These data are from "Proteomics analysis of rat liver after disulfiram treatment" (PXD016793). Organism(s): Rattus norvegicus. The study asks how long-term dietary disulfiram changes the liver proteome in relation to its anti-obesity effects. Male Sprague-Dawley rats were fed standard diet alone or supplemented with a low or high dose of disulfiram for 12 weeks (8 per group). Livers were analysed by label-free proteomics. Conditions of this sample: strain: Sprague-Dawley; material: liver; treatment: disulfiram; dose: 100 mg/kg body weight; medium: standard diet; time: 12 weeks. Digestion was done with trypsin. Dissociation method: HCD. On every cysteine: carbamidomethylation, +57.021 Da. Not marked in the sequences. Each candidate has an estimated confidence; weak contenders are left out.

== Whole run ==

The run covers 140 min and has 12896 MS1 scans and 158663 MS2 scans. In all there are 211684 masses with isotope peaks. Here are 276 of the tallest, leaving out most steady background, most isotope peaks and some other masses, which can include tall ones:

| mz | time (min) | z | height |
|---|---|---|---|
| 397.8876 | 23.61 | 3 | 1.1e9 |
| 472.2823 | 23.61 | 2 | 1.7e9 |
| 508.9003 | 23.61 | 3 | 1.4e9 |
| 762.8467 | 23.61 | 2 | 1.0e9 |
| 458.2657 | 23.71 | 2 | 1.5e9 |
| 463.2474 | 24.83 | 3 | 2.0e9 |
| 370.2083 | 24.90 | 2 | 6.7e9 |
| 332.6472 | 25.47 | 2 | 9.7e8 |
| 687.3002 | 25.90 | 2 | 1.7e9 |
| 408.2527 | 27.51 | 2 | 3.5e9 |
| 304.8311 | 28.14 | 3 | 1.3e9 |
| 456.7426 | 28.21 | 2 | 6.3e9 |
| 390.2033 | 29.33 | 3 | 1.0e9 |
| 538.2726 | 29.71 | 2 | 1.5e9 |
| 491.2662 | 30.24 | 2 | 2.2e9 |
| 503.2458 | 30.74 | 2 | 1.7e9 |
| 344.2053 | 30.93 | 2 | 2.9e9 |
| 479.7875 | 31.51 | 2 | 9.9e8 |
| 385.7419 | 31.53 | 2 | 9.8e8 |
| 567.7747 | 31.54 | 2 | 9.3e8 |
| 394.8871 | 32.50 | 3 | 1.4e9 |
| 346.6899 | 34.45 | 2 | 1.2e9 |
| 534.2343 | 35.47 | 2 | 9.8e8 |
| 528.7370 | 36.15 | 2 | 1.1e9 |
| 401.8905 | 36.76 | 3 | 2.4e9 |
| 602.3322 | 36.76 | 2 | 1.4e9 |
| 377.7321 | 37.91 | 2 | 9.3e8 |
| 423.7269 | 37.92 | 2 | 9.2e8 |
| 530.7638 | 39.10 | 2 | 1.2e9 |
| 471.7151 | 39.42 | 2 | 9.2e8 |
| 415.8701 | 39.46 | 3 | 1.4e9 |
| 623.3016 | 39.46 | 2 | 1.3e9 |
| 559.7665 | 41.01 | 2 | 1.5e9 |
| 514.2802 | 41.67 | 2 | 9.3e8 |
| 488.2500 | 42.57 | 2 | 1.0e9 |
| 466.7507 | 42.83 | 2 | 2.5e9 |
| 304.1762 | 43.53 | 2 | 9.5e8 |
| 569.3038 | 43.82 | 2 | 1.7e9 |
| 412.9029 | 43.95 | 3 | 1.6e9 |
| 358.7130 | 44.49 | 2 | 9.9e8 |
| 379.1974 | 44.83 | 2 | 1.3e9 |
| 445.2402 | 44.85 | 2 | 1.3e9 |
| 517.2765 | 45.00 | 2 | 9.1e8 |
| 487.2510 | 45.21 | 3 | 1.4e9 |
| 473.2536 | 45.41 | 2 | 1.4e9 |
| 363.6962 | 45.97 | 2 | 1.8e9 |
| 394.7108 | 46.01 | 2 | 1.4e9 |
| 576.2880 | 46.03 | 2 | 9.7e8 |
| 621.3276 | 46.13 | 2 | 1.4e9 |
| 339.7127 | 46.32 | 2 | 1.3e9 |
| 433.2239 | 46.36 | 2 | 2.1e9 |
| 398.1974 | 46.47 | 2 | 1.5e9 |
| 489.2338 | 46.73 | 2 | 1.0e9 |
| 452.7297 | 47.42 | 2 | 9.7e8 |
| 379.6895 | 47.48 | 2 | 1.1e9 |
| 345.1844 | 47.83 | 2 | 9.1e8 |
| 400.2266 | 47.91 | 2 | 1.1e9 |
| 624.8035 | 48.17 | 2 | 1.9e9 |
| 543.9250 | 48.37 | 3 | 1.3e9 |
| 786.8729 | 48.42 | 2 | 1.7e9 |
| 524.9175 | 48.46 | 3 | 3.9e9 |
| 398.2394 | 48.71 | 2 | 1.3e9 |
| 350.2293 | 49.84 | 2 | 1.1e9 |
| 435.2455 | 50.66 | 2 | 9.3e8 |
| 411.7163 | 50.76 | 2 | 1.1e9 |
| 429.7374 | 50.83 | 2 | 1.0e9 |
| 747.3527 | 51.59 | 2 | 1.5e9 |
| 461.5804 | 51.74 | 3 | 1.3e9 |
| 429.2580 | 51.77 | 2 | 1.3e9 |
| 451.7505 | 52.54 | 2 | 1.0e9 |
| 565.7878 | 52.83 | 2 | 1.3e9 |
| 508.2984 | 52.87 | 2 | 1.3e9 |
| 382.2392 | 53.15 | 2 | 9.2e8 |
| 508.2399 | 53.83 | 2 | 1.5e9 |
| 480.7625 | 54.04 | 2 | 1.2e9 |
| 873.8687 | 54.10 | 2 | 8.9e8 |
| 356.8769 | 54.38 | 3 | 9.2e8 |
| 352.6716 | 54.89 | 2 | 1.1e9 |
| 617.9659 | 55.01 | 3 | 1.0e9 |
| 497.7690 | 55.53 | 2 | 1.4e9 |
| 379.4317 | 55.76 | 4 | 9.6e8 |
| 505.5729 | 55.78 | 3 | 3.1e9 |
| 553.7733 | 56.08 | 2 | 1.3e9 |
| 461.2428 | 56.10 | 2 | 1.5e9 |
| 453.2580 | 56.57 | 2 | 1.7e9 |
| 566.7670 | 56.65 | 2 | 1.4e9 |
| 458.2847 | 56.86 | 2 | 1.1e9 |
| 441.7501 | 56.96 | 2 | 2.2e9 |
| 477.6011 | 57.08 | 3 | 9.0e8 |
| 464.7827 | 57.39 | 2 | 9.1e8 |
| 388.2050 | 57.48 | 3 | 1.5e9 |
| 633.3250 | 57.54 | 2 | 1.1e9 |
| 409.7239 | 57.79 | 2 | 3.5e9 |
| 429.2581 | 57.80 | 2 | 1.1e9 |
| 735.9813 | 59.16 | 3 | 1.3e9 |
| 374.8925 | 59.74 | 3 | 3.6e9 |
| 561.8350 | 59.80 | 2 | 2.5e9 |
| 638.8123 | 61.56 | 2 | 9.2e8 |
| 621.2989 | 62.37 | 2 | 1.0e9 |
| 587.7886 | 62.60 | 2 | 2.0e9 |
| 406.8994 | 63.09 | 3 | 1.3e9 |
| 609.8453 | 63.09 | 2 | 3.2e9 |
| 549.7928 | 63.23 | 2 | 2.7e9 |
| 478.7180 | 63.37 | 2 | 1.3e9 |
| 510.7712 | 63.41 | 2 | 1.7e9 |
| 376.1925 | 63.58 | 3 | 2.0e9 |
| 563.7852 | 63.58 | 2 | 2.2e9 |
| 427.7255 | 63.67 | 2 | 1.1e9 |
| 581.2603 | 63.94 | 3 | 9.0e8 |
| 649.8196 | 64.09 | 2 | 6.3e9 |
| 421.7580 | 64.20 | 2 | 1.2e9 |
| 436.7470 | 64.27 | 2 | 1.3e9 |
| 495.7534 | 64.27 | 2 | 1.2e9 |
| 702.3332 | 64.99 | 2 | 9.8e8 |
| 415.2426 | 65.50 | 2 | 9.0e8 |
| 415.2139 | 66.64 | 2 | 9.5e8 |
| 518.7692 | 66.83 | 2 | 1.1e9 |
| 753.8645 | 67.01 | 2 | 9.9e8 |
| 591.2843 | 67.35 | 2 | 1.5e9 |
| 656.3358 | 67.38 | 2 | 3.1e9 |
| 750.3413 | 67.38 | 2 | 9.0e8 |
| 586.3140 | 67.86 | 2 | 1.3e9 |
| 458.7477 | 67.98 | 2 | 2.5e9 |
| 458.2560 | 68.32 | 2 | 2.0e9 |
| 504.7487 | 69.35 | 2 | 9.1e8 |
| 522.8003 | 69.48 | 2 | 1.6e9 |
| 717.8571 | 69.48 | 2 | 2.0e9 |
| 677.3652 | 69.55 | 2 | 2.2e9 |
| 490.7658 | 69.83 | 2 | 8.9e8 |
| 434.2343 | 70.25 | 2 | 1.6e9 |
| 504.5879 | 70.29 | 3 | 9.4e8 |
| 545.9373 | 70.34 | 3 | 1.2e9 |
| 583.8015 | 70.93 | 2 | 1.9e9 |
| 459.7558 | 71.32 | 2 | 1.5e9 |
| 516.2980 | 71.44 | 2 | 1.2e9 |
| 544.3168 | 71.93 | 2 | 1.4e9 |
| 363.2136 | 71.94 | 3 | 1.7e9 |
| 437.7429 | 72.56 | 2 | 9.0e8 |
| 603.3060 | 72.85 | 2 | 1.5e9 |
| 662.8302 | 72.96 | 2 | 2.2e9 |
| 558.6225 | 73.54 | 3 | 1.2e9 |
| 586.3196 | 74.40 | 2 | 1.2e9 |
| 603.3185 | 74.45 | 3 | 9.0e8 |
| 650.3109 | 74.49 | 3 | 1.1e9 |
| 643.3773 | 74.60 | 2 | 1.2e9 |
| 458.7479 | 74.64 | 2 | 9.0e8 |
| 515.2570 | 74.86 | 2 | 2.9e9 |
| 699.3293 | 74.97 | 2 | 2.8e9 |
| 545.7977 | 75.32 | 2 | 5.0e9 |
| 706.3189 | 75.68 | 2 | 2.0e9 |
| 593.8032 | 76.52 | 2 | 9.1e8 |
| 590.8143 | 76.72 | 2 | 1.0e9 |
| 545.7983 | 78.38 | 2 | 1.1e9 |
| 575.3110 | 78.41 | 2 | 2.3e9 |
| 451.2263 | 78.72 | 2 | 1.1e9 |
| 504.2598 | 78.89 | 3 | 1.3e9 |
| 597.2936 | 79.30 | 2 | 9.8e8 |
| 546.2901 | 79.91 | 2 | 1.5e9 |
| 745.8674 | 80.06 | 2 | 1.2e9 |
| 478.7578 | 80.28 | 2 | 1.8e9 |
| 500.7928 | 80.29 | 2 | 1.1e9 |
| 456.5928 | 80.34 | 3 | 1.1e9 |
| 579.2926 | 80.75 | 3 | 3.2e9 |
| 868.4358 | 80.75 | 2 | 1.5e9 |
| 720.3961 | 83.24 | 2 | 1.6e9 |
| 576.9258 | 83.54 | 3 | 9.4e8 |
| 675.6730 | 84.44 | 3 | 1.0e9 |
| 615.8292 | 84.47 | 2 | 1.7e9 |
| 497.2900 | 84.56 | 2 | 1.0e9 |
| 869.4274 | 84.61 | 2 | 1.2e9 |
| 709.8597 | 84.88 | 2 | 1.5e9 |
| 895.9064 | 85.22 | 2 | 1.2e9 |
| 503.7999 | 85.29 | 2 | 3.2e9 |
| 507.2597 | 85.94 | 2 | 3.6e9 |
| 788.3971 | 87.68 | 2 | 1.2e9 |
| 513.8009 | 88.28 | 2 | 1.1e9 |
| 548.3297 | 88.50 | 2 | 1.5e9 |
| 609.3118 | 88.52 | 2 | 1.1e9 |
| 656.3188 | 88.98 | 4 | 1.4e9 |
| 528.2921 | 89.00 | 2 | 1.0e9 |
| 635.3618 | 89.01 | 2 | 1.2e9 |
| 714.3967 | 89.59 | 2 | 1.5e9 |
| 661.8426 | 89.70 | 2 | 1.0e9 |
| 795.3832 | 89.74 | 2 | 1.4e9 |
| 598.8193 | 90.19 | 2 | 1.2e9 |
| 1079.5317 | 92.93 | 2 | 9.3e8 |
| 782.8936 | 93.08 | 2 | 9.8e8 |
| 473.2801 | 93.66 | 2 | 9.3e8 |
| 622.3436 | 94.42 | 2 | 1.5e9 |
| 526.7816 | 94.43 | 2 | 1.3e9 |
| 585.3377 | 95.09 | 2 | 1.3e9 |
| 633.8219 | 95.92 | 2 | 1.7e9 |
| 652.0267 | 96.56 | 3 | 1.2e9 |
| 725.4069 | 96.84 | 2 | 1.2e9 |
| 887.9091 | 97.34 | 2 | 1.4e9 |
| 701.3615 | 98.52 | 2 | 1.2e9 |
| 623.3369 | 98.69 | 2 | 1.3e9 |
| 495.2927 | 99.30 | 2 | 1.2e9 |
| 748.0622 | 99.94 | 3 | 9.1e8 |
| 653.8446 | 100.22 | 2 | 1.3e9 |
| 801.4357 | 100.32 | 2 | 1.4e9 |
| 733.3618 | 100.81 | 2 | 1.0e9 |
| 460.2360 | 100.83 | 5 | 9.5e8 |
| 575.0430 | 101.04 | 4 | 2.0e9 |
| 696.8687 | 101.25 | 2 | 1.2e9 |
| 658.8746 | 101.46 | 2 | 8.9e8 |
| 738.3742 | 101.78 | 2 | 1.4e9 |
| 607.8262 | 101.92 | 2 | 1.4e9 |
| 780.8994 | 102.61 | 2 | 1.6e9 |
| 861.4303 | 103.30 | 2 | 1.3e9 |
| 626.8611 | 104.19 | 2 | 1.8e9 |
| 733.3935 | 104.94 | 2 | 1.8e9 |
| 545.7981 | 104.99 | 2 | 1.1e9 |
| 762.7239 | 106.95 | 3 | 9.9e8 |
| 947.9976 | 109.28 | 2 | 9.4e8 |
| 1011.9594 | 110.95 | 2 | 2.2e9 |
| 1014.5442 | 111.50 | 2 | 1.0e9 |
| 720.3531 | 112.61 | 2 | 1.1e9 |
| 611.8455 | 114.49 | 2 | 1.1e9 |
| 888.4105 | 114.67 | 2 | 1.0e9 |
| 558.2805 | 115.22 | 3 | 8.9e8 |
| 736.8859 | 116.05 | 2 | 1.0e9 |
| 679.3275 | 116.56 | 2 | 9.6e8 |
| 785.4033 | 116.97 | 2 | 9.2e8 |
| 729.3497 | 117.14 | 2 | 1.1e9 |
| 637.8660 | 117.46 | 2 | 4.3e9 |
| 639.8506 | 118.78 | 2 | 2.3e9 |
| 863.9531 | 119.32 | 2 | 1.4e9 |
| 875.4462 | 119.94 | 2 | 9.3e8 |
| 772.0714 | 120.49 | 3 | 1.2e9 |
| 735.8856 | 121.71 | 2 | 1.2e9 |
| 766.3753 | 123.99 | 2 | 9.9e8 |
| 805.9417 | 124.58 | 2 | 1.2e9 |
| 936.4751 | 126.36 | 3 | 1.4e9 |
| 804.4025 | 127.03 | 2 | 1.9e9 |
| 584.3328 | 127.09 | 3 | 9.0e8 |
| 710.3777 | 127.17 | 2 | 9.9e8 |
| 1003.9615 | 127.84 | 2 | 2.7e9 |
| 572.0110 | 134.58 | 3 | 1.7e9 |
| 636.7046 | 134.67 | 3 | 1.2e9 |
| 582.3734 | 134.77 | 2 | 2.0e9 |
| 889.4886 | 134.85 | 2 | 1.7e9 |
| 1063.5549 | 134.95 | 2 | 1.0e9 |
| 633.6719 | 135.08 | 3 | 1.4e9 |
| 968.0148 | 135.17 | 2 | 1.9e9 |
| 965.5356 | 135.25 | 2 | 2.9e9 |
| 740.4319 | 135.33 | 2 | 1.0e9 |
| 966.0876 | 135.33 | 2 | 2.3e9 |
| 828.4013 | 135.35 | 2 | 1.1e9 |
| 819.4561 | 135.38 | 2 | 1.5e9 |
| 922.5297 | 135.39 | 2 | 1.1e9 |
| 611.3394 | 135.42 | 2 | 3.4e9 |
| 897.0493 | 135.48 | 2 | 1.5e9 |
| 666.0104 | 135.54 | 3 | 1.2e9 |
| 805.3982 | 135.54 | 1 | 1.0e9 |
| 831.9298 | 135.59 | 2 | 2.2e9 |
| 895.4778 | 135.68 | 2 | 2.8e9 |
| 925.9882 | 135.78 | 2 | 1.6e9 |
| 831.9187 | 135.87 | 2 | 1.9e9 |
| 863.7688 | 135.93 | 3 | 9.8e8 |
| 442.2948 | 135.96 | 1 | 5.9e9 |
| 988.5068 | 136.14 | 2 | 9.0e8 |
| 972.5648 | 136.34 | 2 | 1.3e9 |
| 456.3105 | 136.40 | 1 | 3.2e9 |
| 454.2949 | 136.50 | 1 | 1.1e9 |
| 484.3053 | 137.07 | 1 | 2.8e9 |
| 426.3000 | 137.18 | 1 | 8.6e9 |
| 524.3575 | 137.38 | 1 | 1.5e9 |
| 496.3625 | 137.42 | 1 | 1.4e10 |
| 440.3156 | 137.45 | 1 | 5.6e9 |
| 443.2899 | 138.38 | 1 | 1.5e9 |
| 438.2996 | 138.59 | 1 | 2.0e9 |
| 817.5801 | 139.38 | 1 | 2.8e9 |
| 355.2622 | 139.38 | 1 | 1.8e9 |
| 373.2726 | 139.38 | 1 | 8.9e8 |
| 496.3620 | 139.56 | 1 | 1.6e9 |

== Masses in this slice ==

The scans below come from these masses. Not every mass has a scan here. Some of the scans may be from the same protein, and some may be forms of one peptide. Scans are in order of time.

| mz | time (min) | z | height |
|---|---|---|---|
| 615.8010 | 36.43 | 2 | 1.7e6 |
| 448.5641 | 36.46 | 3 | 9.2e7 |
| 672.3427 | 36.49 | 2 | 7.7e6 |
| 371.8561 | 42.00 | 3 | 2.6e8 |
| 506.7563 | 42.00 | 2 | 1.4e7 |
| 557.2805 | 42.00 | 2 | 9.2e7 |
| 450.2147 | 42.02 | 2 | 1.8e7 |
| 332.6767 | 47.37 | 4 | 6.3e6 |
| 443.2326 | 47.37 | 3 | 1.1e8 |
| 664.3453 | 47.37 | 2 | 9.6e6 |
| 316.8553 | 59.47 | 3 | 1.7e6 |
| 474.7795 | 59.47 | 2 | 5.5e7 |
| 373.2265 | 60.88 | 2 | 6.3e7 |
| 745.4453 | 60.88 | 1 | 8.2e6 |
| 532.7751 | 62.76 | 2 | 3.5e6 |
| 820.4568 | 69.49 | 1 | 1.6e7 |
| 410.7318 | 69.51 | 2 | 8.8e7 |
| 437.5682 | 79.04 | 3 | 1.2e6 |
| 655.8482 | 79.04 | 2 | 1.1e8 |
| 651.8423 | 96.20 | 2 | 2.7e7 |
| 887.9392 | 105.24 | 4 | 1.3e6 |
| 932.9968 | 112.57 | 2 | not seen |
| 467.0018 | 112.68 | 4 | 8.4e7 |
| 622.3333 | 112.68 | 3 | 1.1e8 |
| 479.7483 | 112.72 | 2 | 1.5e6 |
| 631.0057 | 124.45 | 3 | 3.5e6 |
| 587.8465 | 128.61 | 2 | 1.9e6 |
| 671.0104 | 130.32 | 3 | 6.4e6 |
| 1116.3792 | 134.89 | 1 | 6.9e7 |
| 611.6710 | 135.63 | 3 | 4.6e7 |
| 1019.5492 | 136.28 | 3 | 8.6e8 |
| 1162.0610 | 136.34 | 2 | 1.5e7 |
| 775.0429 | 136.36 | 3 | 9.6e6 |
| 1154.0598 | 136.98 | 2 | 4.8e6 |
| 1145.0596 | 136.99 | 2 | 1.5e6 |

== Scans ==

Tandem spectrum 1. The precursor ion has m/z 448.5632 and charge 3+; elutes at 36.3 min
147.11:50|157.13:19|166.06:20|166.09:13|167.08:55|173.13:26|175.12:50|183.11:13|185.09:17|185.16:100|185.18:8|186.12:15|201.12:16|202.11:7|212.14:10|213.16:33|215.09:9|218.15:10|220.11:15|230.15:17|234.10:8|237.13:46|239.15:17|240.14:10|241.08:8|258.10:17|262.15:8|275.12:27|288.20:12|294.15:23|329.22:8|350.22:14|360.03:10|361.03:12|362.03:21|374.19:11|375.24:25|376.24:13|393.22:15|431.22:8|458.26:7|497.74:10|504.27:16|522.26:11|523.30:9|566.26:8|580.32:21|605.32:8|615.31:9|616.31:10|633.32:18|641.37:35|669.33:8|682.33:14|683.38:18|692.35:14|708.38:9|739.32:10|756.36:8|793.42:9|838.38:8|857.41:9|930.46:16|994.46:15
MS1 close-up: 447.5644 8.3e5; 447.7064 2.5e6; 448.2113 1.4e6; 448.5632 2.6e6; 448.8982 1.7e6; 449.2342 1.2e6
Match: IVHHTSFEVM[Oxidation]K
Match probability: 0.99
Close rivals: none
Source protein: Sulfotransferase 1B1 (Sult1b1, P52847)
Annotation: 147.11 [y1], 185.16 [a2], 213.16 [b2], 230.15 [y2-CH4SO], 294.15 [y2], 329.22 [y3-CH4SO], 350.22 [b3], 374.19 [int VHH], 393.22 [y3], 458.26 [y4-CH4SO], 497.74 [y8²⁺], 522.26 [y4], 566.26 [y9²⁺], 669.33 [y5], 756.36 [y6], 857.41 [y7], 930.46 [y8-CH4SO], 994.46 [y8]

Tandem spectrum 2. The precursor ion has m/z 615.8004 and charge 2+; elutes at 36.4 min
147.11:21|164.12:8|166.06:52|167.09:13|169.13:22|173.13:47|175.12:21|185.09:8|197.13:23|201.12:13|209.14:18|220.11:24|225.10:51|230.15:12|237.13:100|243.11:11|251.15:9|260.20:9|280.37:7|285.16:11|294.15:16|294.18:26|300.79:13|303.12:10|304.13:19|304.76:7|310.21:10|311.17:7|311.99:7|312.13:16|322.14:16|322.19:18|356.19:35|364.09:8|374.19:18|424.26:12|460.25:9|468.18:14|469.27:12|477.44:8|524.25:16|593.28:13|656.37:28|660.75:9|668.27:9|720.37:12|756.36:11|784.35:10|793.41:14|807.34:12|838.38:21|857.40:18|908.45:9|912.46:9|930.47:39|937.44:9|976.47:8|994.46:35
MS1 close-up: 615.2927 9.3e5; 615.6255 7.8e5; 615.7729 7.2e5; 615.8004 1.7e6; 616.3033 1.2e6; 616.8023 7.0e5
Compared with scan 1, this peptide measures about 113.08 Da lighter. The two peak together, so the shorter may have broken off the longer in the ion source. Shared peaks include scan 1's y1, y2, y6, y7 and y8. Moved by the same mass: that scan's b3 to 237.13 (b2 here).
Match: VHHTSFEVM[Oxidation]K
Match probability: 0.99
Close rivals: none
Source protein: Sulfotransferase 1B1 (Sult1b1, P52847)
Annotation: 147.11 [y1], 209.14 [a2], 230.15 [y2-CH4SO], 237.13 [b2], 294.15 [y2], 374.19 [b3], 756.36 [y6], 793.41 [y7-CH4SO], 838.38 [b7], 857.40 [y7], 930.47 [y8-CH4SO], 937.44 [b8], 976.47 [y8-H2O], 994.46 [y8]

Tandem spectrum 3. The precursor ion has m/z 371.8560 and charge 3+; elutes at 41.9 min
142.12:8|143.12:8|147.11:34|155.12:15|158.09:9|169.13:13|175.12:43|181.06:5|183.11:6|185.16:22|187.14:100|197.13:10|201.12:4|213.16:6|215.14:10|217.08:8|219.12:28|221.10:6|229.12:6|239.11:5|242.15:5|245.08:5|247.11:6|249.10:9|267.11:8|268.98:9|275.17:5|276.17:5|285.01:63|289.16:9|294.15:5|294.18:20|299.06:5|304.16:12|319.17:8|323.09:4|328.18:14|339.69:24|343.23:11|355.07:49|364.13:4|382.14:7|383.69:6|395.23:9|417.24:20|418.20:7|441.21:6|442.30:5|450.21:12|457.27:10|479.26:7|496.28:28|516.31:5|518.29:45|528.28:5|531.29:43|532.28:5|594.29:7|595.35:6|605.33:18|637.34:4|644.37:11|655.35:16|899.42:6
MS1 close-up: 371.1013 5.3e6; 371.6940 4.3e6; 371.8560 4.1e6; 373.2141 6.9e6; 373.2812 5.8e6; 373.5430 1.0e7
Match: TLDEHTLER
Match probability: 0.99
Close rivals: none
Source protein: Sulfotransferase 1B1 (Sult1b1, P52847)
Annotation: 158.09 [y1-NH3], 175.12 [y1], 187.14 [a2], 197.13 [b2-H2O], 215.14 [b2], 304.16 [y2], 319.17 [y5-H2O²⁺], 328.18 [y5²⁺], 364.13 [int DEH-H2O], 382.14 [int DEH], 383.69 [y6-H2O²⁺], 417.24 [y3], 450.21 [y7²⁺], 518.29 [y4], 637.34 [y5-H2O], 655.35 [y5], 899.42 [y7]

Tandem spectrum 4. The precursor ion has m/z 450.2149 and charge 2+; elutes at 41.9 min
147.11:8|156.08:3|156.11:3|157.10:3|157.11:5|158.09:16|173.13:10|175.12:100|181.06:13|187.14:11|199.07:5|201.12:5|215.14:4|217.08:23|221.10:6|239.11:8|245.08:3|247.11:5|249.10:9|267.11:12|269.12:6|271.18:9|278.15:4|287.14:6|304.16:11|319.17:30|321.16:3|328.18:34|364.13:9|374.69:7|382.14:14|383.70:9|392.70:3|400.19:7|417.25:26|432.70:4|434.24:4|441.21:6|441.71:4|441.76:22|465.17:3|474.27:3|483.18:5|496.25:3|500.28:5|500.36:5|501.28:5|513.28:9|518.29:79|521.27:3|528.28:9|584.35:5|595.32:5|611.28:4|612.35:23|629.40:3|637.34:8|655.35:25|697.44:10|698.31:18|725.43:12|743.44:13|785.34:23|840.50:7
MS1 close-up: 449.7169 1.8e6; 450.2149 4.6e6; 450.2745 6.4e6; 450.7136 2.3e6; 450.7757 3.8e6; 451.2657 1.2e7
Against scan 3, this peptide measures about 214.13 Da lighter. The two peak together, so the shorter may have broken off the longer in the ion source. Recurring here: that scan's y1, y2, y3, y4, y5 and y5²⁺.
Match: DEHTLER
Match probability: 0.99
Close rivals: none
Source protein: Sulfotransferase 1B1 (Sult1b1, P52847)
Annotation: 157.11 [y1-H2O], 158.09 [y1-NH3], 175.12 [y1], 187.14 [int TL-CO], 215.14 [int TL], 217.08 [a2], 221.10 [int HT-H2O], 239.11 [int HT], 245.08 [b2], 249.10 [int EH-H2O], 267.11 [int EH], 287.14 [y2-NH3], 304.16 [y2], 319.17 [y5-H2O²⁺], 328.18 [y5²⁺], 364.13 [b3-H2O], 382.14 [b3], 383.70 [y6-H2O²⁺], 392.70 [y6²⁺], 417.25 [y3], 441.21 [precursor-H2O²⁺], 441.71 [precursor-NH3²⁺], 465.17 [b4-H2O], 483.18 [b4], 500.28 [y4-H2O], 518.29 [y4], 637.34 [y5-H2O], 655.35 [y5]

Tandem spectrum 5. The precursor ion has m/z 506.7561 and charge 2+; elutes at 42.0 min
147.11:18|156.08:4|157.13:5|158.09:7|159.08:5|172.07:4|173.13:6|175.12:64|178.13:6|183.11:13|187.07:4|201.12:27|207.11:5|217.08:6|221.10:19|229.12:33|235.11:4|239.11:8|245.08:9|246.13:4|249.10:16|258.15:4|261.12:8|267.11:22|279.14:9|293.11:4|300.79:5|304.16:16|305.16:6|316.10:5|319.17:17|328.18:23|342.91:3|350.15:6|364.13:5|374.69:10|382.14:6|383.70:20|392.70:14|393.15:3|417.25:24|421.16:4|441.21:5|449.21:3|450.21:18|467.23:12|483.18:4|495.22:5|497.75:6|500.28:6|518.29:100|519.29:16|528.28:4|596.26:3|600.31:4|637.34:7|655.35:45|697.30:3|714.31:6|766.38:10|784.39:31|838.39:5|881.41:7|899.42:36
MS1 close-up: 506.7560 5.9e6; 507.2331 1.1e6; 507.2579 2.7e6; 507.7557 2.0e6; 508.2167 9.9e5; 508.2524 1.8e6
Relative to scan 3, this peptide measures about 101.05 Da lighter. The two peak together, so the shorter may have broken off the longer in the ion source. Recurring here: scan 3's y1, y2, y3, y4, y5, y5²⁺, y7 and y7²⁺.
Match: LDEHTLER
Match probability: 0.99
Close rivals: none
Source protein: Sulfotransferase 1B1 (Sult1b1, P52847)
Annotation: 158.09 [y1-NH3], 175.12 [y1], 201.12 [a2], 217.08 [int DE-CO], 221.10 [int HT-H2O], 229.12 [b2], 239.11 [int HT], 245.08 [int DE], 249.10 [int EH-H2O], 267.11 [int EH], 304.16 [y2], 319.17 [y5-H2O²⁺], 328.18 [y5²⁺], 364.13 [int DEH-H2O], 382.14 [int DEH], 383.70 [y6-H2O²⁺], 392.70 [y6²⁺], 417.25 [y3], 441.21 [y7-H2O²⁺], 450.21 [y7²⁺], 467.23 [a4], 483.18 [int DEHT], 495.22 [b4], 497.75 [precursor-H2O²⁺], 500.28 [y4-H2O], 518.29 [y4], 596.26 [b5], 637.34 [y5-H2O], 655.35 [y5], 766.38 [y6-H2O], 784.39 [y6], 838.39 [b7], 881.41 [y7-H2O], 899.42 [y7]

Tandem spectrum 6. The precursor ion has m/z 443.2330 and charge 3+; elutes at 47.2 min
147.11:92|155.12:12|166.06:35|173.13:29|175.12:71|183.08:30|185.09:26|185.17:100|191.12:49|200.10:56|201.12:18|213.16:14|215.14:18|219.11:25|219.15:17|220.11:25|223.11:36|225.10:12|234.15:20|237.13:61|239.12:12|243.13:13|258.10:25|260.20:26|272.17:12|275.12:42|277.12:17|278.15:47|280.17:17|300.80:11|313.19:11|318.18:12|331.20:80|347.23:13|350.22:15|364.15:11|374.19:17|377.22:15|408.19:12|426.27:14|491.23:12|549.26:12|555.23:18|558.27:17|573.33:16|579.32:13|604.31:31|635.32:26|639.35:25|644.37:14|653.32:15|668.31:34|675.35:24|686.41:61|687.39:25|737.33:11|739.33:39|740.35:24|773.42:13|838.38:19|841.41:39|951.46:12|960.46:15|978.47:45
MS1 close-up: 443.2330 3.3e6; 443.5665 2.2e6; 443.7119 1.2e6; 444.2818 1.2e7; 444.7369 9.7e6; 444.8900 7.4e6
Compared with scan 1, the neutral mass is about 15.99 Da lighter. Shared peaks include that scan's b2, b3 and y1. Moved by the same mass: that scan's y2 to 278.15, y3 to 377.22, y5 to 653.32, y7 to 841.41, y8 to 978.47.
Match: IVHHTSFEVMK
Match probability: 0.99
Close rivals: none
Source protein: Sulfotransferase 1B1 (Sult1b1, P52847)
Annotation: 147.11 [y1], 185.17 [a2], 213.16 [b2], 278.15 [y2], 350.22 [b3], 374.19 [int VHH], 377.22 [y3], 549.26 [y9-H2O²⁺], 558.27 [y9²⁺], 635.32 [y5-H2O], 653.32 [y5], 675.35 [b6], 841.41 [y7], 951.46 [b8], 960.46 [y8-H2O], 978.47 [y8]
Apparently also in the isolation window: AQLLEPSK (2+), giving 200.10 [b2], 234.15 [y2], 313.19 [b3], 331.20 [y3], 426.27 [b4], 573.33 [y5], 686.41 [y6]

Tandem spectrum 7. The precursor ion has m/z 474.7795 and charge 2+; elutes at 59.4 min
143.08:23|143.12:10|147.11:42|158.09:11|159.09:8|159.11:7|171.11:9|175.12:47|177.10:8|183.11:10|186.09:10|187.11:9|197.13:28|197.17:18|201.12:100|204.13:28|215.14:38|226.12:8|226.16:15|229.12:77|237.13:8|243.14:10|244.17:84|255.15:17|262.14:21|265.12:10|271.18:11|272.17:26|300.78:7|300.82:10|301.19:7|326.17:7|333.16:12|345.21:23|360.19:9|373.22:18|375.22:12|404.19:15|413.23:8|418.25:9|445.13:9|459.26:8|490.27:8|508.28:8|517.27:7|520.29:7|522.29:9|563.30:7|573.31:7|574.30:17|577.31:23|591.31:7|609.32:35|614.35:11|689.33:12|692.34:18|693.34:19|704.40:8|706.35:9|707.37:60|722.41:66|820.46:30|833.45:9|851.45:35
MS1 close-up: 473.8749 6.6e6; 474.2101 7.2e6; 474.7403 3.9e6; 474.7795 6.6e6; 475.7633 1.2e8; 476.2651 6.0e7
Match: KIANFLDK
Match probability: 0.90
Close rivals: none
Source protein: Sulfotransferase 1B1 (Sult1b1, P52847)
Annotation: 147.11 [y1], 262.14 [y2], 375.22 [y3], 522.29 [y4], 707.37 [y6], 820.46 [y7]
Apparently also in the isolation window: VEITYTPK (2+), giving 229.12 [b2], 244.17 [y2], 345.21 [y3], 508.28 [y4], 609.32 [y5], 722.41 [y6], 851.45 [y7]

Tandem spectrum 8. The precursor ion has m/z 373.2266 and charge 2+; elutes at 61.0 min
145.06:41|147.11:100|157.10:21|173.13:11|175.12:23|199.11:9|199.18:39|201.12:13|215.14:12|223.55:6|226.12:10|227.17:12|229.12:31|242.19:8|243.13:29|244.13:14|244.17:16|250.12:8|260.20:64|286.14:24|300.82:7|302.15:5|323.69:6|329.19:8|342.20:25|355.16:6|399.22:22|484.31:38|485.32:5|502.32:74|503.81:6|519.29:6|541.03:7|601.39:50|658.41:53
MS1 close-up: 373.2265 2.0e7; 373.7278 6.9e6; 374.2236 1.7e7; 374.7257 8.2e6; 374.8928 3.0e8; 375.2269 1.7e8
Match: SGVELLK
Match probability: 0.95
Close rivals: none
Source protein: Sulfotransferase 1B1 (Sult1b1, P52847) (or a close relative)
Annotation: 145.06 [b2], 147.11 [y1], 157.10 [int GV], 199.18 [int LL-CO], 201.12 [int VE-CO], 215.14 [int EL-CO], 226.12 [b3-H2O], 227.17 [int LL], 229.12 [int VE], 242.19 [y2-H2O], 243.13 [int EL], 244.13 [b3], 260.20 [y2], 286.14 [int GVE], 342.20 [int VEL], 355.16 [b4-H2O], 399.22 [int GVEL], 484.31 [y4-H2O], 502.32 [y4], 601.39 [y5], 658.41 [y6]

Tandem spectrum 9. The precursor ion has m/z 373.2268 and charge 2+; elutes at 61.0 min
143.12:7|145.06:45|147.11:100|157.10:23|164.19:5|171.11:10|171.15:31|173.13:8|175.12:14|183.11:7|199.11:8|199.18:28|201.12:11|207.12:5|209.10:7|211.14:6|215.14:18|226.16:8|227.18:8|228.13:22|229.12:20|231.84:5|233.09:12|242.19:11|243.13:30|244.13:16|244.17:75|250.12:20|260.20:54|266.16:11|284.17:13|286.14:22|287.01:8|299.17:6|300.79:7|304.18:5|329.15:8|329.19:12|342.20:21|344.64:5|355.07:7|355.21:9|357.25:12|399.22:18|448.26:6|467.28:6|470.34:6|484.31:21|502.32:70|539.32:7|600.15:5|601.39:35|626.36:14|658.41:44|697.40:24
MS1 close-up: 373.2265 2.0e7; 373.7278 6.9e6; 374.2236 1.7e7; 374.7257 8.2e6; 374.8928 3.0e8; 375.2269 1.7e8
The same precursor as scan 8 and at about the same time. Recurring here: that scan's b2, b3, y1, y2, y4, y5 and y6.
Match: SGVELLK
Match probability: 0.95
Close rivals: none
Source protein: Sulfotransferase 1B1 (Sult1b1, P52847) (or a close relative)
Annotation: 145.06 [b2], 147.11 [y1], 242.19 [y2-H2O], 244.13 [b3], 260.20 [y2], 286.14 [int GVE], 342.20 [int VEL], 399.22 [int GVEL], 484.31 [y4-H2O], 502.32 [y4], 601.39 [y5], 658.41 [y6]

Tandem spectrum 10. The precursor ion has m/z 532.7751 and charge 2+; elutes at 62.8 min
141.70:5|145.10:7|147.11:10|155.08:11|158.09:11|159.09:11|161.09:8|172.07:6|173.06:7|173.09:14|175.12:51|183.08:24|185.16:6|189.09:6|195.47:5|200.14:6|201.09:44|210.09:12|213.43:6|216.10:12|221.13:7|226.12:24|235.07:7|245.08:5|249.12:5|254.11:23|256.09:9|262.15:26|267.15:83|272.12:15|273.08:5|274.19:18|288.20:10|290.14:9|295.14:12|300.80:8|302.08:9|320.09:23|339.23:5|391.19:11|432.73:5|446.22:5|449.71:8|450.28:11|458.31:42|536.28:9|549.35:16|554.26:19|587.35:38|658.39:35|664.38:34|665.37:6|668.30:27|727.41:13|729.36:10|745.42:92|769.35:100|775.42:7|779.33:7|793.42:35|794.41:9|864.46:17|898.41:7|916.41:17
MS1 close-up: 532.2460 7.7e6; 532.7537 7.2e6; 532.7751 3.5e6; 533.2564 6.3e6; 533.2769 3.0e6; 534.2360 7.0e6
Match: [Acetyl]-GTAEDVFRK
Match probability: 0.99
Close rivals: none
Source protein: Sulfotransferase 1B1 (Sult1b1, P52847)
Annotation: 147.11 [y1], 173.09 [a2], 183.08 [b2-H2O], 201.09 [b2], 254.11 [b3-H2O], 272.12 [b3], 432.73 [y7²⁺], 450.28 [y3], 549.35 [y4], 664.38 [y5], 775.42 [y6-H2O], 793.42 [y6], 864.46 [y7]
Apparently also in the isolation window: DGM[Oxidation]SAEGLLR (2+), giving 173.06 [b2], 175.12 [y1], 288.20 [y2], 320.09 [b3], 458.31 [y4], 587.35 [y5], 658.39 [y6], 745.42 [y7]

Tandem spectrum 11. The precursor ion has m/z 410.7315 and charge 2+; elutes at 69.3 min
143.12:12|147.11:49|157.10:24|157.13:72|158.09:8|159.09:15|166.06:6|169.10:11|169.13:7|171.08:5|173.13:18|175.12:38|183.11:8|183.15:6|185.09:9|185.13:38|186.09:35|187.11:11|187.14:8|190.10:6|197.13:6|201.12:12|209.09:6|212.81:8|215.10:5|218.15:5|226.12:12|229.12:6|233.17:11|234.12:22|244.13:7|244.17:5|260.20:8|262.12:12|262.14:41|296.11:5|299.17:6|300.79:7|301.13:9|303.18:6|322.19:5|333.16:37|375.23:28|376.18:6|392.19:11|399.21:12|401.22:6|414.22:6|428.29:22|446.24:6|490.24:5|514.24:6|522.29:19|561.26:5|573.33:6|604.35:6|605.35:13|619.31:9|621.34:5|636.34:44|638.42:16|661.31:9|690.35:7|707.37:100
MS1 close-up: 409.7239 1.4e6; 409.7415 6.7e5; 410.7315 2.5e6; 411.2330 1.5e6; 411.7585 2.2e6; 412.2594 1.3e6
Compared with scan 7, this peptide measures about 128.10 Da lighter. The peaks in common include scan 7's y1, y2, y3, y4 and y6.
Match: IANFLDK
Match probability: 0.99
Close rivals: none
Source protein: Sulfotransferase 1B1 (Sult1b1, P52847)
Annotation: 147.11 [y1], 157.13 [a2], 158.09 [int AN-CO], 185.13 [b2], 186.09 [int AN], 201.12 [int LD-CO], 229.12 [int LD], 234.12 [int NF-CO], 244.13 [y2-H2O], 262.12 [int NF], 262.14 [y2], 299.17 [b3], 333.16 [int ANF], 375.23 [y3], 376.18 [int FLD], 446.24 [b4], 522.29 [y4], 619.31 [y5-NH3], 636.34 [y5], 690.35 [y6-NH3], 707.37 [y6]

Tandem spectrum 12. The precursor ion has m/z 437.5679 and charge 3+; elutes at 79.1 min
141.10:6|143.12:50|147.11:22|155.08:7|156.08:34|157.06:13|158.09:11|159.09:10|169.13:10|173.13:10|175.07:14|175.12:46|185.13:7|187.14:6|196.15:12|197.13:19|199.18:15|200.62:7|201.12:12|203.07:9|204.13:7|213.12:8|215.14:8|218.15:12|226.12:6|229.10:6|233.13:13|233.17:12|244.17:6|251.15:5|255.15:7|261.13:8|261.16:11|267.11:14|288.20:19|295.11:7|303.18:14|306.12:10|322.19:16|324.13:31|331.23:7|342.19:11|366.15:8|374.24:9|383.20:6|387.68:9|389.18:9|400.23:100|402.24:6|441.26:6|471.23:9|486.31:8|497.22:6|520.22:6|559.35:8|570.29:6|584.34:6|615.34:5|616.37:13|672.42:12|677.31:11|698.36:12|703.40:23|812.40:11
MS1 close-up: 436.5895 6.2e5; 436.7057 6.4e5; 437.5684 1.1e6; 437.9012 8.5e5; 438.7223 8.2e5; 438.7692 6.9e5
Match: VPMLEQNVPGAR
Match probability: 0.99
Close rivals: none
Source protein: Sulfotransferase 1B1 (Sult1b1, P52847)
Annotation: 158.09 [y1-NH3], 169.13 [a2], 175.12 [y1], 197.13 [b2], 200.62 [y4²⁺], 226.12 [int PGA], 303.18 [y3], 342.19 [int PML], 383.20 [y4-NH3], 400.23 [y4], 471.23 [int PMLE], 570.29 [b5], 698.36 [b6], 812.40 [b7]

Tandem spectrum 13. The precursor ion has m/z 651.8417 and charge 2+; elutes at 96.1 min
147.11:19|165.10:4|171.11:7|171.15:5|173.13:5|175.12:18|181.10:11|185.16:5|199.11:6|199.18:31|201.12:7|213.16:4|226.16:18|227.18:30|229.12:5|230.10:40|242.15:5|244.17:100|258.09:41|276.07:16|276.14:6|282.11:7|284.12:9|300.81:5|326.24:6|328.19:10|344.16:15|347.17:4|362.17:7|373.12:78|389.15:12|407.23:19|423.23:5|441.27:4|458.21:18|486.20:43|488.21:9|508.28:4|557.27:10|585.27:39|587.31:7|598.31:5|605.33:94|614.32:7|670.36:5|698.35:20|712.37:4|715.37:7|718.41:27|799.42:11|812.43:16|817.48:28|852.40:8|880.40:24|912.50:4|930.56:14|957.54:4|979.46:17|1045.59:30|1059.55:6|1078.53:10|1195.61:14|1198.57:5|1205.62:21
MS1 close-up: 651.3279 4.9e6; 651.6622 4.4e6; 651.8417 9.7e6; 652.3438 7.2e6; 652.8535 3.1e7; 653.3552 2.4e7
Match: PCDIVIPTYPK
Match probability: 0.99
Close rivals: none
Source protein: Sulfotransferase 1B1 (Sult1b1, P52847)
Annotation: 147.11 [y1], 171.11 [int PT-CO], 181.10 [int PT-H2O], 185.16 [int IV-CO], 199.11 [int PT], 201.12 [int DI-CO], 213.16 [int IV], 226.16 [y2-H2O], 229.12 [int DI], 230.10 [a2], 244.17 [y2], 258.09 [b2], 276.07 [int CD], 326.24 [int IVI], 328.19 [int DIV], 344.16 [int PTY-H2O], 362.17 [int PTY], 373.12 [b3], 389.15 [int CDI], 407.23 [y3], 441.27 [int DIVI], 458.21 [a4], 486.20 [b4], 508.28 [y4], 557.27 [a5], 585.27 [b5], 587.31 [y5-H2O], 605.33 [y5], 670.36 [a6], 698.35 [b6], 718.41 [y6], 817.48 [y7], 930.56 [y8], 1045.59 [y9], 1205.62 [y10]

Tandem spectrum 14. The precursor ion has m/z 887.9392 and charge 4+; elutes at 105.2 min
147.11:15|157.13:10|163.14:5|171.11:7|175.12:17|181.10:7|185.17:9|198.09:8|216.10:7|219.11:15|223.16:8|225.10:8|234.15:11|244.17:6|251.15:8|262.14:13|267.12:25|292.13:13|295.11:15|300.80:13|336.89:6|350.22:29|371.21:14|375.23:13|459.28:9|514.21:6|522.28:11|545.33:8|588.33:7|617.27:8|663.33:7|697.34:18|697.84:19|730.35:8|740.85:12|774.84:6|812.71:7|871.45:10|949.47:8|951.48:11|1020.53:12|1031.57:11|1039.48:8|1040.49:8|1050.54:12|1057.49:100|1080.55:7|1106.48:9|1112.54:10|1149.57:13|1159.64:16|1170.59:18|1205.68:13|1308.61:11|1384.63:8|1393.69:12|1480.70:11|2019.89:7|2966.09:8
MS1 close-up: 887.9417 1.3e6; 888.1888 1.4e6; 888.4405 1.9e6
Compared with scan 6, the neutral mass is about 2221.05 Da heavier. The peaks in common include scan 6's b3, b8 and y1.
Match: IVHHTSFEVM[Oxidation]KDNPLVNYTHLPTEIMDHSK
Match probability: 0.90
Close rivals: none
Source protein: Sulfotransferase 1B1 (Sult1b1, P52847)
Annotation: 147.11 [y1], 185.17 [a2], 234.15 [y2], 350.22 [b3], 371.21 [y3], 588.33 [b5], 617.27 [y5], 663.33 [b11²⁺], 730.35 [y6], 949.47 [y16²⁺], 951.48 [b8], 1039.48 [y9-H2O], 1040.49 [y9-H2O 13C], 1050.54 [b9], 1057.49 [y9], 1112.54 [y19²⁺], 1170.59 [y10]

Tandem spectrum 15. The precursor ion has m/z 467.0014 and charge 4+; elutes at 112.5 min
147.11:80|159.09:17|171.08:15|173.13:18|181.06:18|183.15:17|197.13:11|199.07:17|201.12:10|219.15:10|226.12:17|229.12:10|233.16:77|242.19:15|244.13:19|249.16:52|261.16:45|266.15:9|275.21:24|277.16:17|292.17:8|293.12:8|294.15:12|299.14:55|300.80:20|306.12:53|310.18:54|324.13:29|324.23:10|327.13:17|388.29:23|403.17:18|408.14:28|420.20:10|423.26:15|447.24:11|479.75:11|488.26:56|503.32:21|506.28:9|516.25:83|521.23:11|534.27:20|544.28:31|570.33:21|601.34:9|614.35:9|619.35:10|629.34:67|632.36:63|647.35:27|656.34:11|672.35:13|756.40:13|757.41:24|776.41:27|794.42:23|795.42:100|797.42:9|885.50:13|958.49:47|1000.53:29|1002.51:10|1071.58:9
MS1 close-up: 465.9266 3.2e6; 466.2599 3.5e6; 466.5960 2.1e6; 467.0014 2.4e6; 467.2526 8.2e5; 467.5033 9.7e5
Match: EGHPILFLYYEDLKK
Match probability: 0.99
Close rivals: none
Source protein: Sulfotransferase 1B1 (Sult1b1, P52847)
Annotation: 147.11 [y1], 201.12 [int DL-CO], 229.12 [int DL], 233.16 [int LF-CO], 242.19 [int LK], 249.16 [int LY-CO], 261.16 [int LF], 275.21 [y2], 277.16 [int LY], 293.12 [int YE], 299.14 [int YY-CO], 306.12 [b3-H2O], 324.13 [b3], 324.23 [int PIL], 327.13 [int YY], 388.29 [y3], 403.17 [b4-H2O], 408.14 [int YED], 479.75 [y7²⁺], 503.32 [y4], 516.25 [b5-H2O], 521.23 [int YEDL], 534.27 [b5], 614.35 [y5-H2O], 629.34 [b6-H2O], 632.36 [y5], 647.35 [b6], 776.41 [b7-H2O], 794.42 [b7], 795.42 [y6], 958.49 [y7], 1071.58 [y8]

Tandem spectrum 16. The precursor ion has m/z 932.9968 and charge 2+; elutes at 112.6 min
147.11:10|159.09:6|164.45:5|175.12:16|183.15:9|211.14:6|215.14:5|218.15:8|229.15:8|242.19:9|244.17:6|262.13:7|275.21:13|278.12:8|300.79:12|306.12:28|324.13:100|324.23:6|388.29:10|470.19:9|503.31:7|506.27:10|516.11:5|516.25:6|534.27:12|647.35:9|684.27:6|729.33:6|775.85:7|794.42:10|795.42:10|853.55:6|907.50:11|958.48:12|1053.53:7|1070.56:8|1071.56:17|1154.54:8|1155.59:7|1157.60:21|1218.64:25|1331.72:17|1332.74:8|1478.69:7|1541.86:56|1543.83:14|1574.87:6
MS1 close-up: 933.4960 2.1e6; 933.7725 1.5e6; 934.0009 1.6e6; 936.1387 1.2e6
The same neutral mass as scan 15, at another charge and at about the same time. Shared peaks include scan 15's b7, y1, y2, y3, y4, y6, y7 and y8.
Match: EGHPILFLYYEDLKK
Match probability: 0.99
Close rivals: none
Source protein: Sulfotransferase 1B1 (Sult1b1, P52847)
Annotation: 147.11 [y1], 183.15 [int PI-CO], 211.14 [int PI], 242.19 [int LK], 275.21 [y2], 306.12 [b3-H2O], 324.13 [b3], 324.23 [int PIL], 388.29 [y3], 503.31 [y4], 506.27 [a5], 516.25 [b5-H2O], 534.27 [b5], 647.35 [b6], 794.42 [b7], 795.42 [y6], 907.50 [b8], 958.48 [y7], 1070.56 [b9], 1071.56 [y8], 1218.64 [y9], 1331.72 [y10], 1541.86 [y12]

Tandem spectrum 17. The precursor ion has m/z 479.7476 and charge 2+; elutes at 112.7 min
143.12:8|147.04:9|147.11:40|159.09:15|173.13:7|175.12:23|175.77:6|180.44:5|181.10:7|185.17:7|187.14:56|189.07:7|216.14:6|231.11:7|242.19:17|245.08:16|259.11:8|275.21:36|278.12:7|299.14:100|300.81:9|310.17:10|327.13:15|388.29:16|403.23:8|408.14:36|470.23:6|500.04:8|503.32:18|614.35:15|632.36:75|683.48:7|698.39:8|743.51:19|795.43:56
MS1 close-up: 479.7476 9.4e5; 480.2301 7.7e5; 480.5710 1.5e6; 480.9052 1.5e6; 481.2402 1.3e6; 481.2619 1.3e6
Relative to scan 15, this peptide measures about 906.50 Da lighter. The peaks in common include that scan's y1, y2, y3, y4, y5 and y6.
Match: YYEDLKK
Match probability: 0.99
Close rivals: none
Source protein: Sulfotransferase 1B1 (Sult1b1, P52847)
Annotation: 147.11 [y1], 242.19 [int LK], 245.08 [int ED], 275.21 [y2], 299.14 [a2], 327.13 [b2], 388.29 [y3], 408.14 [int YED], 503.32 [y4], 614.35 [y5-H2O], 632.36 [y5], 795.43 [y6]

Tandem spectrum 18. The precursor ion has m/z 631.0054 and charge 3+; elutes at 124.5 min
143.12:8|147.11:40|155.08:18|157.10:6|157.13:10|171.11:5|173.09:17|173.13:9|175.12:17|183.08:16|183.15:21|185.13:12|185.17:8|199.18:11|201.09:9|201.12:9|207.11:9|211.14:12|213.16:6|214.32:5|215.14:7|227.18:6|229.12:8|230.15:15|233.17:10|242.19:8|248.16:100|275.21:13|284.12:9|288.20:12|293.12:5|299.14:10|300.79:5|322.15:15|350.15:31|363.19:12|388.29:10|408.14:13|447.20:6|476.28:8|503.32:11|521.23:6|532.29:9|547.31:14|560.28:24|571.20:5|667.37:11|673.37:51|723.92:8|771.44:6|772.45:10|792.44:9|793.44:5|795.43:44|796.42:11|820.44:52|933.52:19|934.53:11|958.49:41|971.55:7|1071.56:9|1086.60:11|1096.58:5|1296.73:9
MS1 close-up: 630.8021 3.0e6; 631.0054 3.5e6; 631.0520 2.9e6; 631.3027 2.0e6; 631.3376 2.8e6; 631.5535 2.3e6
Relative to scan 16, this peptide measures about 26.02 Da heavier. Recurring here: that scan's y1, y2, y3, y4, y6, y7 and y8. Moved by the same mass: that scan's b3 to 350.15, b5 to 560.28, b6 to 673.37, b7 to 820.44, b8 to 933.52.
Match: [Delta:H(2)C(2)]-EGHPILFLYYEDLKK
Match probability: 0.85
Close rivals: none
Source protein: Sulfotransferase 1B1 (Sult1b1, P52847)
Annotation: 147.11 [y1], 183.15 [int PI-CO], 199.18 [int IL-CO], 201.12 [int DL-CO], 211.14 [int PI], 227.18 [int IL], 229.12 [int DL], 242.19 [int LK], 275.21 [y2], 293.12 [int YE], 322.15 [a3], 350.15 [b3], 388.29 [y3], 408.14 [int YED], 447.20 [b4], 503.32 [y4], 521.23 [int YEDL], 532.29 [a5], 560.28 [b5], 571.20 [int YYED], 673.37 [b6], 771.44 [y12²⁺], 792.44 [a7], 795.43 [y6], 820.44 [b7], 933.52 [b8], 958.49 [y7], 1071.56 [y8], 1096.58 [b9]

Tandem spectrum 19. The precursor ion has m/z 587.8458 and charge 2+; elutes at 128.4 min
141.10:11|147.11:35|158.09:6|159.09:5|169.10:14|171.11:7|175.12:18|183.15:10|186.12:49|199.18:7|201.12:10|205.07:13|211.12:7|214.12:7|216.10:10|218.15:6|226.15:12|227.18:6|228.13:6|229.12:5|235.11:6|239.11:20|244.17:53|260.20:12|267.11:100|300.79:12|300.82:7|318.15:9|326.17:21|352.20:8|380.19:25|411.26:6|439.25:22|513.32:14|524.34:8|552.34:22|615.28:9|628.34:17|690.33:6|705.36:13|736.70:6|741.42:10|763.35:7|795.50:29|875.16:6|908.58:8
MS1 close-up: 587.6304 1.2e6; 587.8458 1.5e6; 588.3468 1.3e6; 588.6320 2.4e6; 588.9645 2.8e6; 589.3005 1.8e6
Match: [Formyl]-THLPIDLLPK
Match probability: 0.50
Close rivals: T[Formyl]HLPIDLLPK, probability 0.35
These differ only in where the modification sits.
Source protein: Sulfotransferase 1B1 (Sult1b1, P52847)
Annotation, taking the likeliest candidate: 147.11 [y1], 199.18 [int LL-CO], 201.12 [int ID-CO], 226.15 [y2-H2O], 227.18 [int LL], 229.12 [int ID], 239.11 [a2], 244.17 [y2], 267.11 [b2], 326.17 [int PID], 352.20 [a3], 380.19 [b3], 439.25 [int LPID], 552.34 [int PIDLL], 705.36 [b6], 795.50 [y7], 908.58 [y8]

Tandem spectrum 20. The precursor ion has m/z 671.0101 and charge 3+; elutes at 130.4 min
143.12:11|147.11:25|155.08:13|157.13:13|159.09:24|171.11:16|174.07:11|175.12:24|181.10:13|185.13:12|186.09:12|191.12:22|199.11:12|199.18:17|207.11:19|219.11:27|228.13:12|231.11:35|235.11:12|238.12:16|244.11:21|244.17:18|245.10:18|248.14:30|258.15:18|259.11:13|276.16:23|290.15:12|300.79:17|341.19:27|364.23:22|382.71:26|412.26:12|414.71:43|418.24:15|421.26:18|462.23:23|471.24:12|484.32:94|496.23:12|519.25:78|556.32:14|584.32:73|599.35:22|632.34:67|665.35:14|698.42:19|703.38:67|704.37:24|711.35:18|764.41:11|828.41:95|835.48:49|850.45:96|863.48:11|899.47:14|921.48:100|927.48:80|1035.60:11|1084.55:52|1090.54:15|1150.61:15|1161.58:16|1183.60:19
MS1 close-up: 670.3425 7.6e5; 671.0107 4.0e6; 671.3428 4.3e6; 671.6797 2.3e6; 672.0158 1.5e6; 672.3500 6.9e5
Match: IIHGYPM[Oxidation]VYAFALGWEK
Match probability: 0.99
Close rivals: none
Source protein: Sulfotransferase 1B1 (Sult1b1, P52847)
Annotation: 143.12 [int LG-CO], 147.11 [y1], 157.13 [int AL-CO], 159.09 [imm W], 171.11 [int LG], 185.13 [int AL], 191.12 [int AF-CO], 199.18 [a2], 207.11 [int YA-CO], 219.11 [int AF], 235.11 [int YA], 244.11 [int GW], 245.10 [int PM[Oxidation]], 258.15 [y2-H2O], 276.16 [y2], 290.15 [int AFA], 341.19 [b6²⁺], 364.23 [b3], 414.71 [b7²⁺], 421.26 [b4], 462.23 [y3], 519.25 [y4], 556.32 [a5], 584.32 [b5], 632.34 [y5], 703.38 [y6], 764.41 [b7-CH4SO], 828.41 [b7], 850.45 [y7], 863.48 [b8-CH4SO], 921.48 [y8], 927.48 [b8], 1084.55 [y9], 1090.54 [b9], 1161.58 [b10]
Apparently also in the isolation window: QFGPTFALDTVHVDPVIR (3+), giving 175.12 [y1], 484.32 [y4], 599.35 [y5], 698.42 [y6], 835.48 [y7], 1035.60 [y9], 1150.61 [y10]

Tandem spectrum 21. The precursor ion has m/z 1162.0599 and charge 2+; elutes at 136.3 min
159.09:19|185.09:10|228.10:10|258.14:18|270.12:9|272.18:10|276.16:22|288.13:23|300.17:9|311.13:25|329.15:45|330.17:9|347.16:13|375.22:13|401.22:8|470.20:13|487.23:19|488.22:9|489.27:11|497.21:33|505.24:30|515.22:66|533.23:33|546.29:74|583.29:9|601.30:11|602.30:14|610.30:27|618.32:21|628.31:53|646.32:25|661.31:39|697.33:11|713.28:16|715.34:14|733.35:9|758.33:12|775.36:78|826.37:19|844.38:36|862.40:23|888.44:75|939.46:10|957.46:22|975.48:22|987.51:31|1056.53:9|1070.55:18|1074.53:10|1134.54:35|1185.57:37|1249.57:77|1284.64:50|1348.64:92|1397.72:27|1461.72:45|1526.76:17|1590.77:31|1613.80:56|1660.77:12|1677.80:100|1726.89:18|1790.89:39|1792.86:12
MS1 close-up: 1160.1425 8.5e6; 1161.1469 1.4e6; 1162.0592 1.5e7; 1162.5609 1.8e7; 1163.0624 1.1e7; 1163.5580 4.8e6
Match: SGTTWLSEIVDM[Oxidation]VLNDGNVEK
Match probability: 0.99
Close rivals: none
Source protein: Sulfotransferase 1B1 (Sult1b1, P52847)
Annotation: 159.09 [imm W], 228.10 [b3-H2O], 258.14 [y2-H2O], 270.12 [int TW-H2O], 272.18 [int WL-CO], 276.16 [y2], 288.13 [int TW], 300.17 [int WL], 329.15 [b4-H2O], 330.17 [int LSE], 347.16 [b4], 375.22 [y3], 401.22 [int TWL], 505.24 [a5], 515.22 [b5-H2O], 533.23 [b5], 546.29 [y5], 618.32 [a6], 628.31 [b6-H2O], 646.32 [b6], 661.31 [y6], 715.34 [b7-H2O], 733.35 [b7], 758.33 [y7-NH3], 775.36 [y7], 844.38 [b8-H2O], 862.40 [b8], 888.44 [y8], 957.46 [b9-H2O], 975.48 [b9], 987.51 [y9], 1056.53 [b10-H2O], 1070.55 [y10-CH4SO], 1134.54 [y10], 1185.57 [y11-CH4SO], 1249.57 [y11], 1284.64 [y12-CH4SO], 1348.64 [y12], 1397.72 [y13-CH4SO], 1461.72 [y13], 1526.76 [y14-CH4SO], 1590.77 [y14], 1613.80 [y15-CH4SO], 1660.77 [y15-NH3], 1677.80 [y15], 1726.89 [y16-CH4SO], 1790.89 [y16]

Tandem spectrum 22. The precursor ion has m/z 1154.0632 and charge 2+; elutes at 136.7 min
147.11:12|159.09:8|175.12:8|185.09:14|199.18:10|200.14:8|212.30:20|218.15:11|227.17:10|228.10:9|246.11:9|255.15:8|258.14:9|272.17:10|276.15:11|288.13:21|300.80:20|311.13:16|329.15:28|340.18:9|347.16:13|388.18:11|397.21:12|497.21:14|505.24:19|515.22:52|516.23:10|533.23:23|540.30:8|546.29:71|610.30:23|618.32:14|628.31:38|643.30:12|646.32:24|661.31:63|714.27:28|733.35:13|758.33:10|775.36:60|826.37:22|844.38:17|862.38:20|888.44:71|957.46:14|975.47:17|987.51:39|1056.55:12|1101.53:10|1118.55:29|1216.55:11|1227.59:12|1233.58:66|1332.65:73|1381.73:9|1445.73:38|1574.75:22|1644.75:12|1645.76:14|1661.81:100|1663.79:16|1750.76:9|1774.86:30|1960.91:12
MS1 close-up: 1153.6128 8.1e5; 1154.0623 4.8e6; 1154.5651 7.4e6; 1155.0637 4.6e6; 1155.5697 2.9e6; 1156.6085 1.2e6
Against scan 21, this peptide measures about 15.99 Da lighter. The peaks in common include that scan's b8, b9, y2, y5, y6, y7, y8 and y9. Shifted by that mass: that scan's y10 to 1118.55, y11 to 1233.58, y12 to 1332.65, y13 to 1445.73, y14 to 1574.75.
Match: SGTTWLSEIVDMVLNDGNVEK
Match probability: 0.99
Close rivals: none
Source protein: Sulfotransferase 1B1 (Sult1b1, P52847)
Annotation: 147.11 [y1], 159.09 [imm W], 228.10 [b3-H2O], 246.11 [b3], 258.14 [y2-H2O], 276.15 [y2], 288.13 [int TW], 329.15 [b4-H2O], 347.16 [b4], 505.24 [a5], 515.22 [b5-H2O], 533.23 [b5], 546.29 [y5], 618.32 [a6], 628.31 [b6-H2O], 643.30 [y6-H2O], 646.32 [b6], 661.31 [y6], 733.35 [b7], 758.33 [y7-NH3], 775.36 [y7], 844.38 [b8-H2O], 862.38 [b8], 888.44 [y8], 957.46 [b9-H2O], 975.47 [b9], 987.51 [y9], 1056.55 [b10-H2O], 1101.53 [y10-NH3], 1118.55 [y10], 1216.55 [y11-NH3], 1233.58 [y11], 1332.65 [y12], 1445.73 [y13], 1574.75 [y14], 1644.75 [y15-NH3], 1645.76 [y15-NH3 13C], 1661.81 [y15], 1774.86 [y16]

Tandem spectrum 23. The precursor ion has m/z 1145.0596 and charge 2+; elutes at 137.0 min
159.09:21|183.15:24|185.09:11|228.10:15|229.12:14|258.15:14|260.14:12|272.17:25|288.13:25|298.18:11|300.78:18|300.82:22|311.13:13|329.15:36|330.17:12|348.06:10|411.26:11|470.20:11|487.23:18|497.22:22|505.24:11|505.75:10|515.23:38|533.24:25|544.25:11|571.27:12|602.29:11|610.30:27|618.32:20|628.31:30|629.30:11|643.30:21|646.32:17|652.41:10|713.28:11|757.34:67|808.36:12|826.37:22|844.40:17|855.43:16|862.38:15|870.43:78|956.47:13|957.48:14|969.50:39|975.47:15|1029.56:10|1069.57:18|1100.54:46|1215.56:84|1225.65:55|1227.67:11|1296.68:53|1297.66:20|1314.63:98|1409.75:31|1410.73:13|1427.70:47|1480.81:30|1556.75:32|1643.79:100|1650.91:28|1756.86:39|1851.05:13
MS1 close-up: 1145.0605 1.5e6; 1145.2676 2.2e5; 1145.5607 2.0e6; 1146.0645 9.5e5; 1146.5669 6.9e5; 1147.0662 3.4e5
Compared with scan 22, this peptide measures about 18.01 Da lighter. The peaks in common include scan 22's b5, b6, b8 and b9. Moved by the same mass: scan 22's y6 to 643.30, y7 to 757.34, y8 to 870.43, y9 to 969.50, y10 to 1100.54.
Match: SGTTWLSEIVDMVLND[Dehydrated]GNVEK
Match probability: 0.55
Close rivals: SGTTWLSEIVDMVLNDGNVE[Dehydrated]K, probability 0.35
These differ only in where the modification sits.
Source protein: Sulfotransferase 1B1 (Sult1b1, P52847)
Annotation, taking the likeliest candidate: 159.09 [imm W], 228.10 [b3-H2O], 229.12 [int VE], 258.15 [y2-H2O], 260.14 [int TW-CO], 288.13 [int TW], 329.15 [b4-H2O], 330.17 [int LSE], 505.24 [a5], 515.23 [b5-H2O], 533.24 [b5], 618.32 [a6], 628.31 [b6-H2O], 643.30 [y6], 646.32 [b6], 757.34 [y7], 862.38 [b8], 870.43 [y8], 969.50 [y9], 975.47 [b9], 1100.54 [y10], 1215.56 [y11], 1314.63 [y12], 1427.70 [y13], 1556.75 [y14], 1643.79 [y15], 1756.86 [y16]

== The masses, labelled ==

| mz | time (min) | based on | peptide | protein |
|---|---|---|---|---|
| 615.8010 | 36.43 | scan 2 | VHHTSFEVM[Oxidation]K | Sult1b1 |
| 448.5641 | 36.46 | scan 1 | IVHHTSFEVM[Oxidation]K | Sult1b1 |
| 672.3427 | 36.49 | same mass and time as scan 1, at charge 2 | IVHHTSFEVM[Oxidation]K | Sult1b1 |
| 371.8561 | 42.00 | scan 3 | TLDEHTLER | Sult1b1 |
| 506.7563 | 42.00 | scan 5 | LDEHTLER | Sult1b1 |
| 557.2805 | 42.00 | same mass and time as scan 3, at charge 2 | TLDEHTLER | Sult1b1 |
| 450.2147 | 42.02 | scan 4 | DEHTLER | Sult1b1 |
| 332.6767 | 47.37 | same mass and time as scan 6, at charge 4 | IVHHTSFEVMK | Sult1b1 |
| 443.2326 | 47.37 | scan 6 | IVHHTSFEVMK | Sult1b1 |
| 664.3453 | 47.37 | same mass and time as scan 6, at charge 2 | IVHHTSFEVMK | Sult1b1 |
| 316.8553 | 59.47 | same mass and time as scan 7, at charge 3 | KIANFLDK | Sult1b1 |
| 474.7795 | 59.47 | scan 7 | KIANFLDK | Sult1b1 |
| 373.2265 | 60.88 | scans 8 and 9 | SGVELLK | Sult1b1 (or a close relative) |
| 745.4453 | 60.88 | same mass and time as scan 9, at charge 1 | SGVELLK | Sult1b1 (or a close relative) |
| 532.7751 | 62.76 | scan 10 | [Acetyl]-GTAEDVFRK | Sult1b1 |
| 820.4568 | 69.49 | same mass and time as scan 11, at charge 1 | IANFLDK | Sult1b1 |
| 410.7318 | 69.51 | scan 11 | IANFLDK | Sult1b1 |
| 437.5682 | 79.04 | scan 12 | VPMLEQNVPGAR | Sult1b1 |
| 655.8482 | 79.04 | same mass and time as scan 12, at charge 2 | VPMLEQNVPGAR | Sult1b1 |
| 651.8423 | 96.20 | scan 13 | PCDIVIPTYPK | Sult1b1 |
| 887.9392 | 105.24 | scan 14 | IVHHTSFEVM[Oxidation]KDNPLVNYTHLPTEIMDHSK | Sult1b1 |
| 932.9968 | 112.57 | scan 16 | EGHPILFLYYEDLKK | Sult1b1 |
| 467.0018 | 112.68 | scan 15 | EGHPILFLYYEDLKK | Sult1b1 |
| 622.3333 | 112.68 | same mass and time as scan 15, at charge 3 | EGHPILFLYYEDLKK | Sult1b1 |
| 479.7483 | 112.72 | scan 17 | YYEDLKK | Sult1b1 |
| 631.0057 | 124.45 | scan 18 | [Delta:H(2)C(2)]-EGHPILFLYYEDLKK | Sult1b1 |
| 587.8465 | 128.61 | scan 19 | [Formyl]-THLPIDLLPK (site uncertain) | Sult1b1 |
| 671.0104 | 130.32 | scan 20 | IIHGYPM[Oxidation]VYAFALGWEK | Sult1b1 |
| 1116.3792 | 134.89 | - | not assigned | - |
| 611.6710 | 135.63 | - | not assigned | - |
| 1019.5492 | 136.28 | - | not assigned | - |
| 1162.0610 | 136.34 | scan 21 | SGTTWLSEIVDM[Oxidation]VLNDGNVEK | Sult1b1 |
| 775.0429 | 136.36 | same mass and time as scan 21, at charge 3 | SGTTWLSEIVDM[Oxidation]VLNDGNVEK | Sult1b1 |
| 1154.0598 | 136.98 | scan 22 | SGTTWLSEIVDMVLNDGNVEK | Sult1b1 |
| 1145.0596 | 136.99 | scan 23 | SGTTWLSEIVDMVLND[Dehydrated]GNVEK (site uncertain) | Sult1b1 |

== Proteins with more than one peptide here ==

- Scans 1, 2, 3, 4, 5, 6, 7, 8, 9, 10, 11, 12, 13, 14, 15, 16, 17, 18, 19, 20, 21, 22 and 23: 17 peptides of Sulfotransferase 1B1 (Sult1b1, P52847). These scans cover residues 2-10, 14-30, 38-69, 79-90, 92-98, 108-117, 185-199 and 207-253 of its 299 residues. 1 of the peptides could also come from a close relative.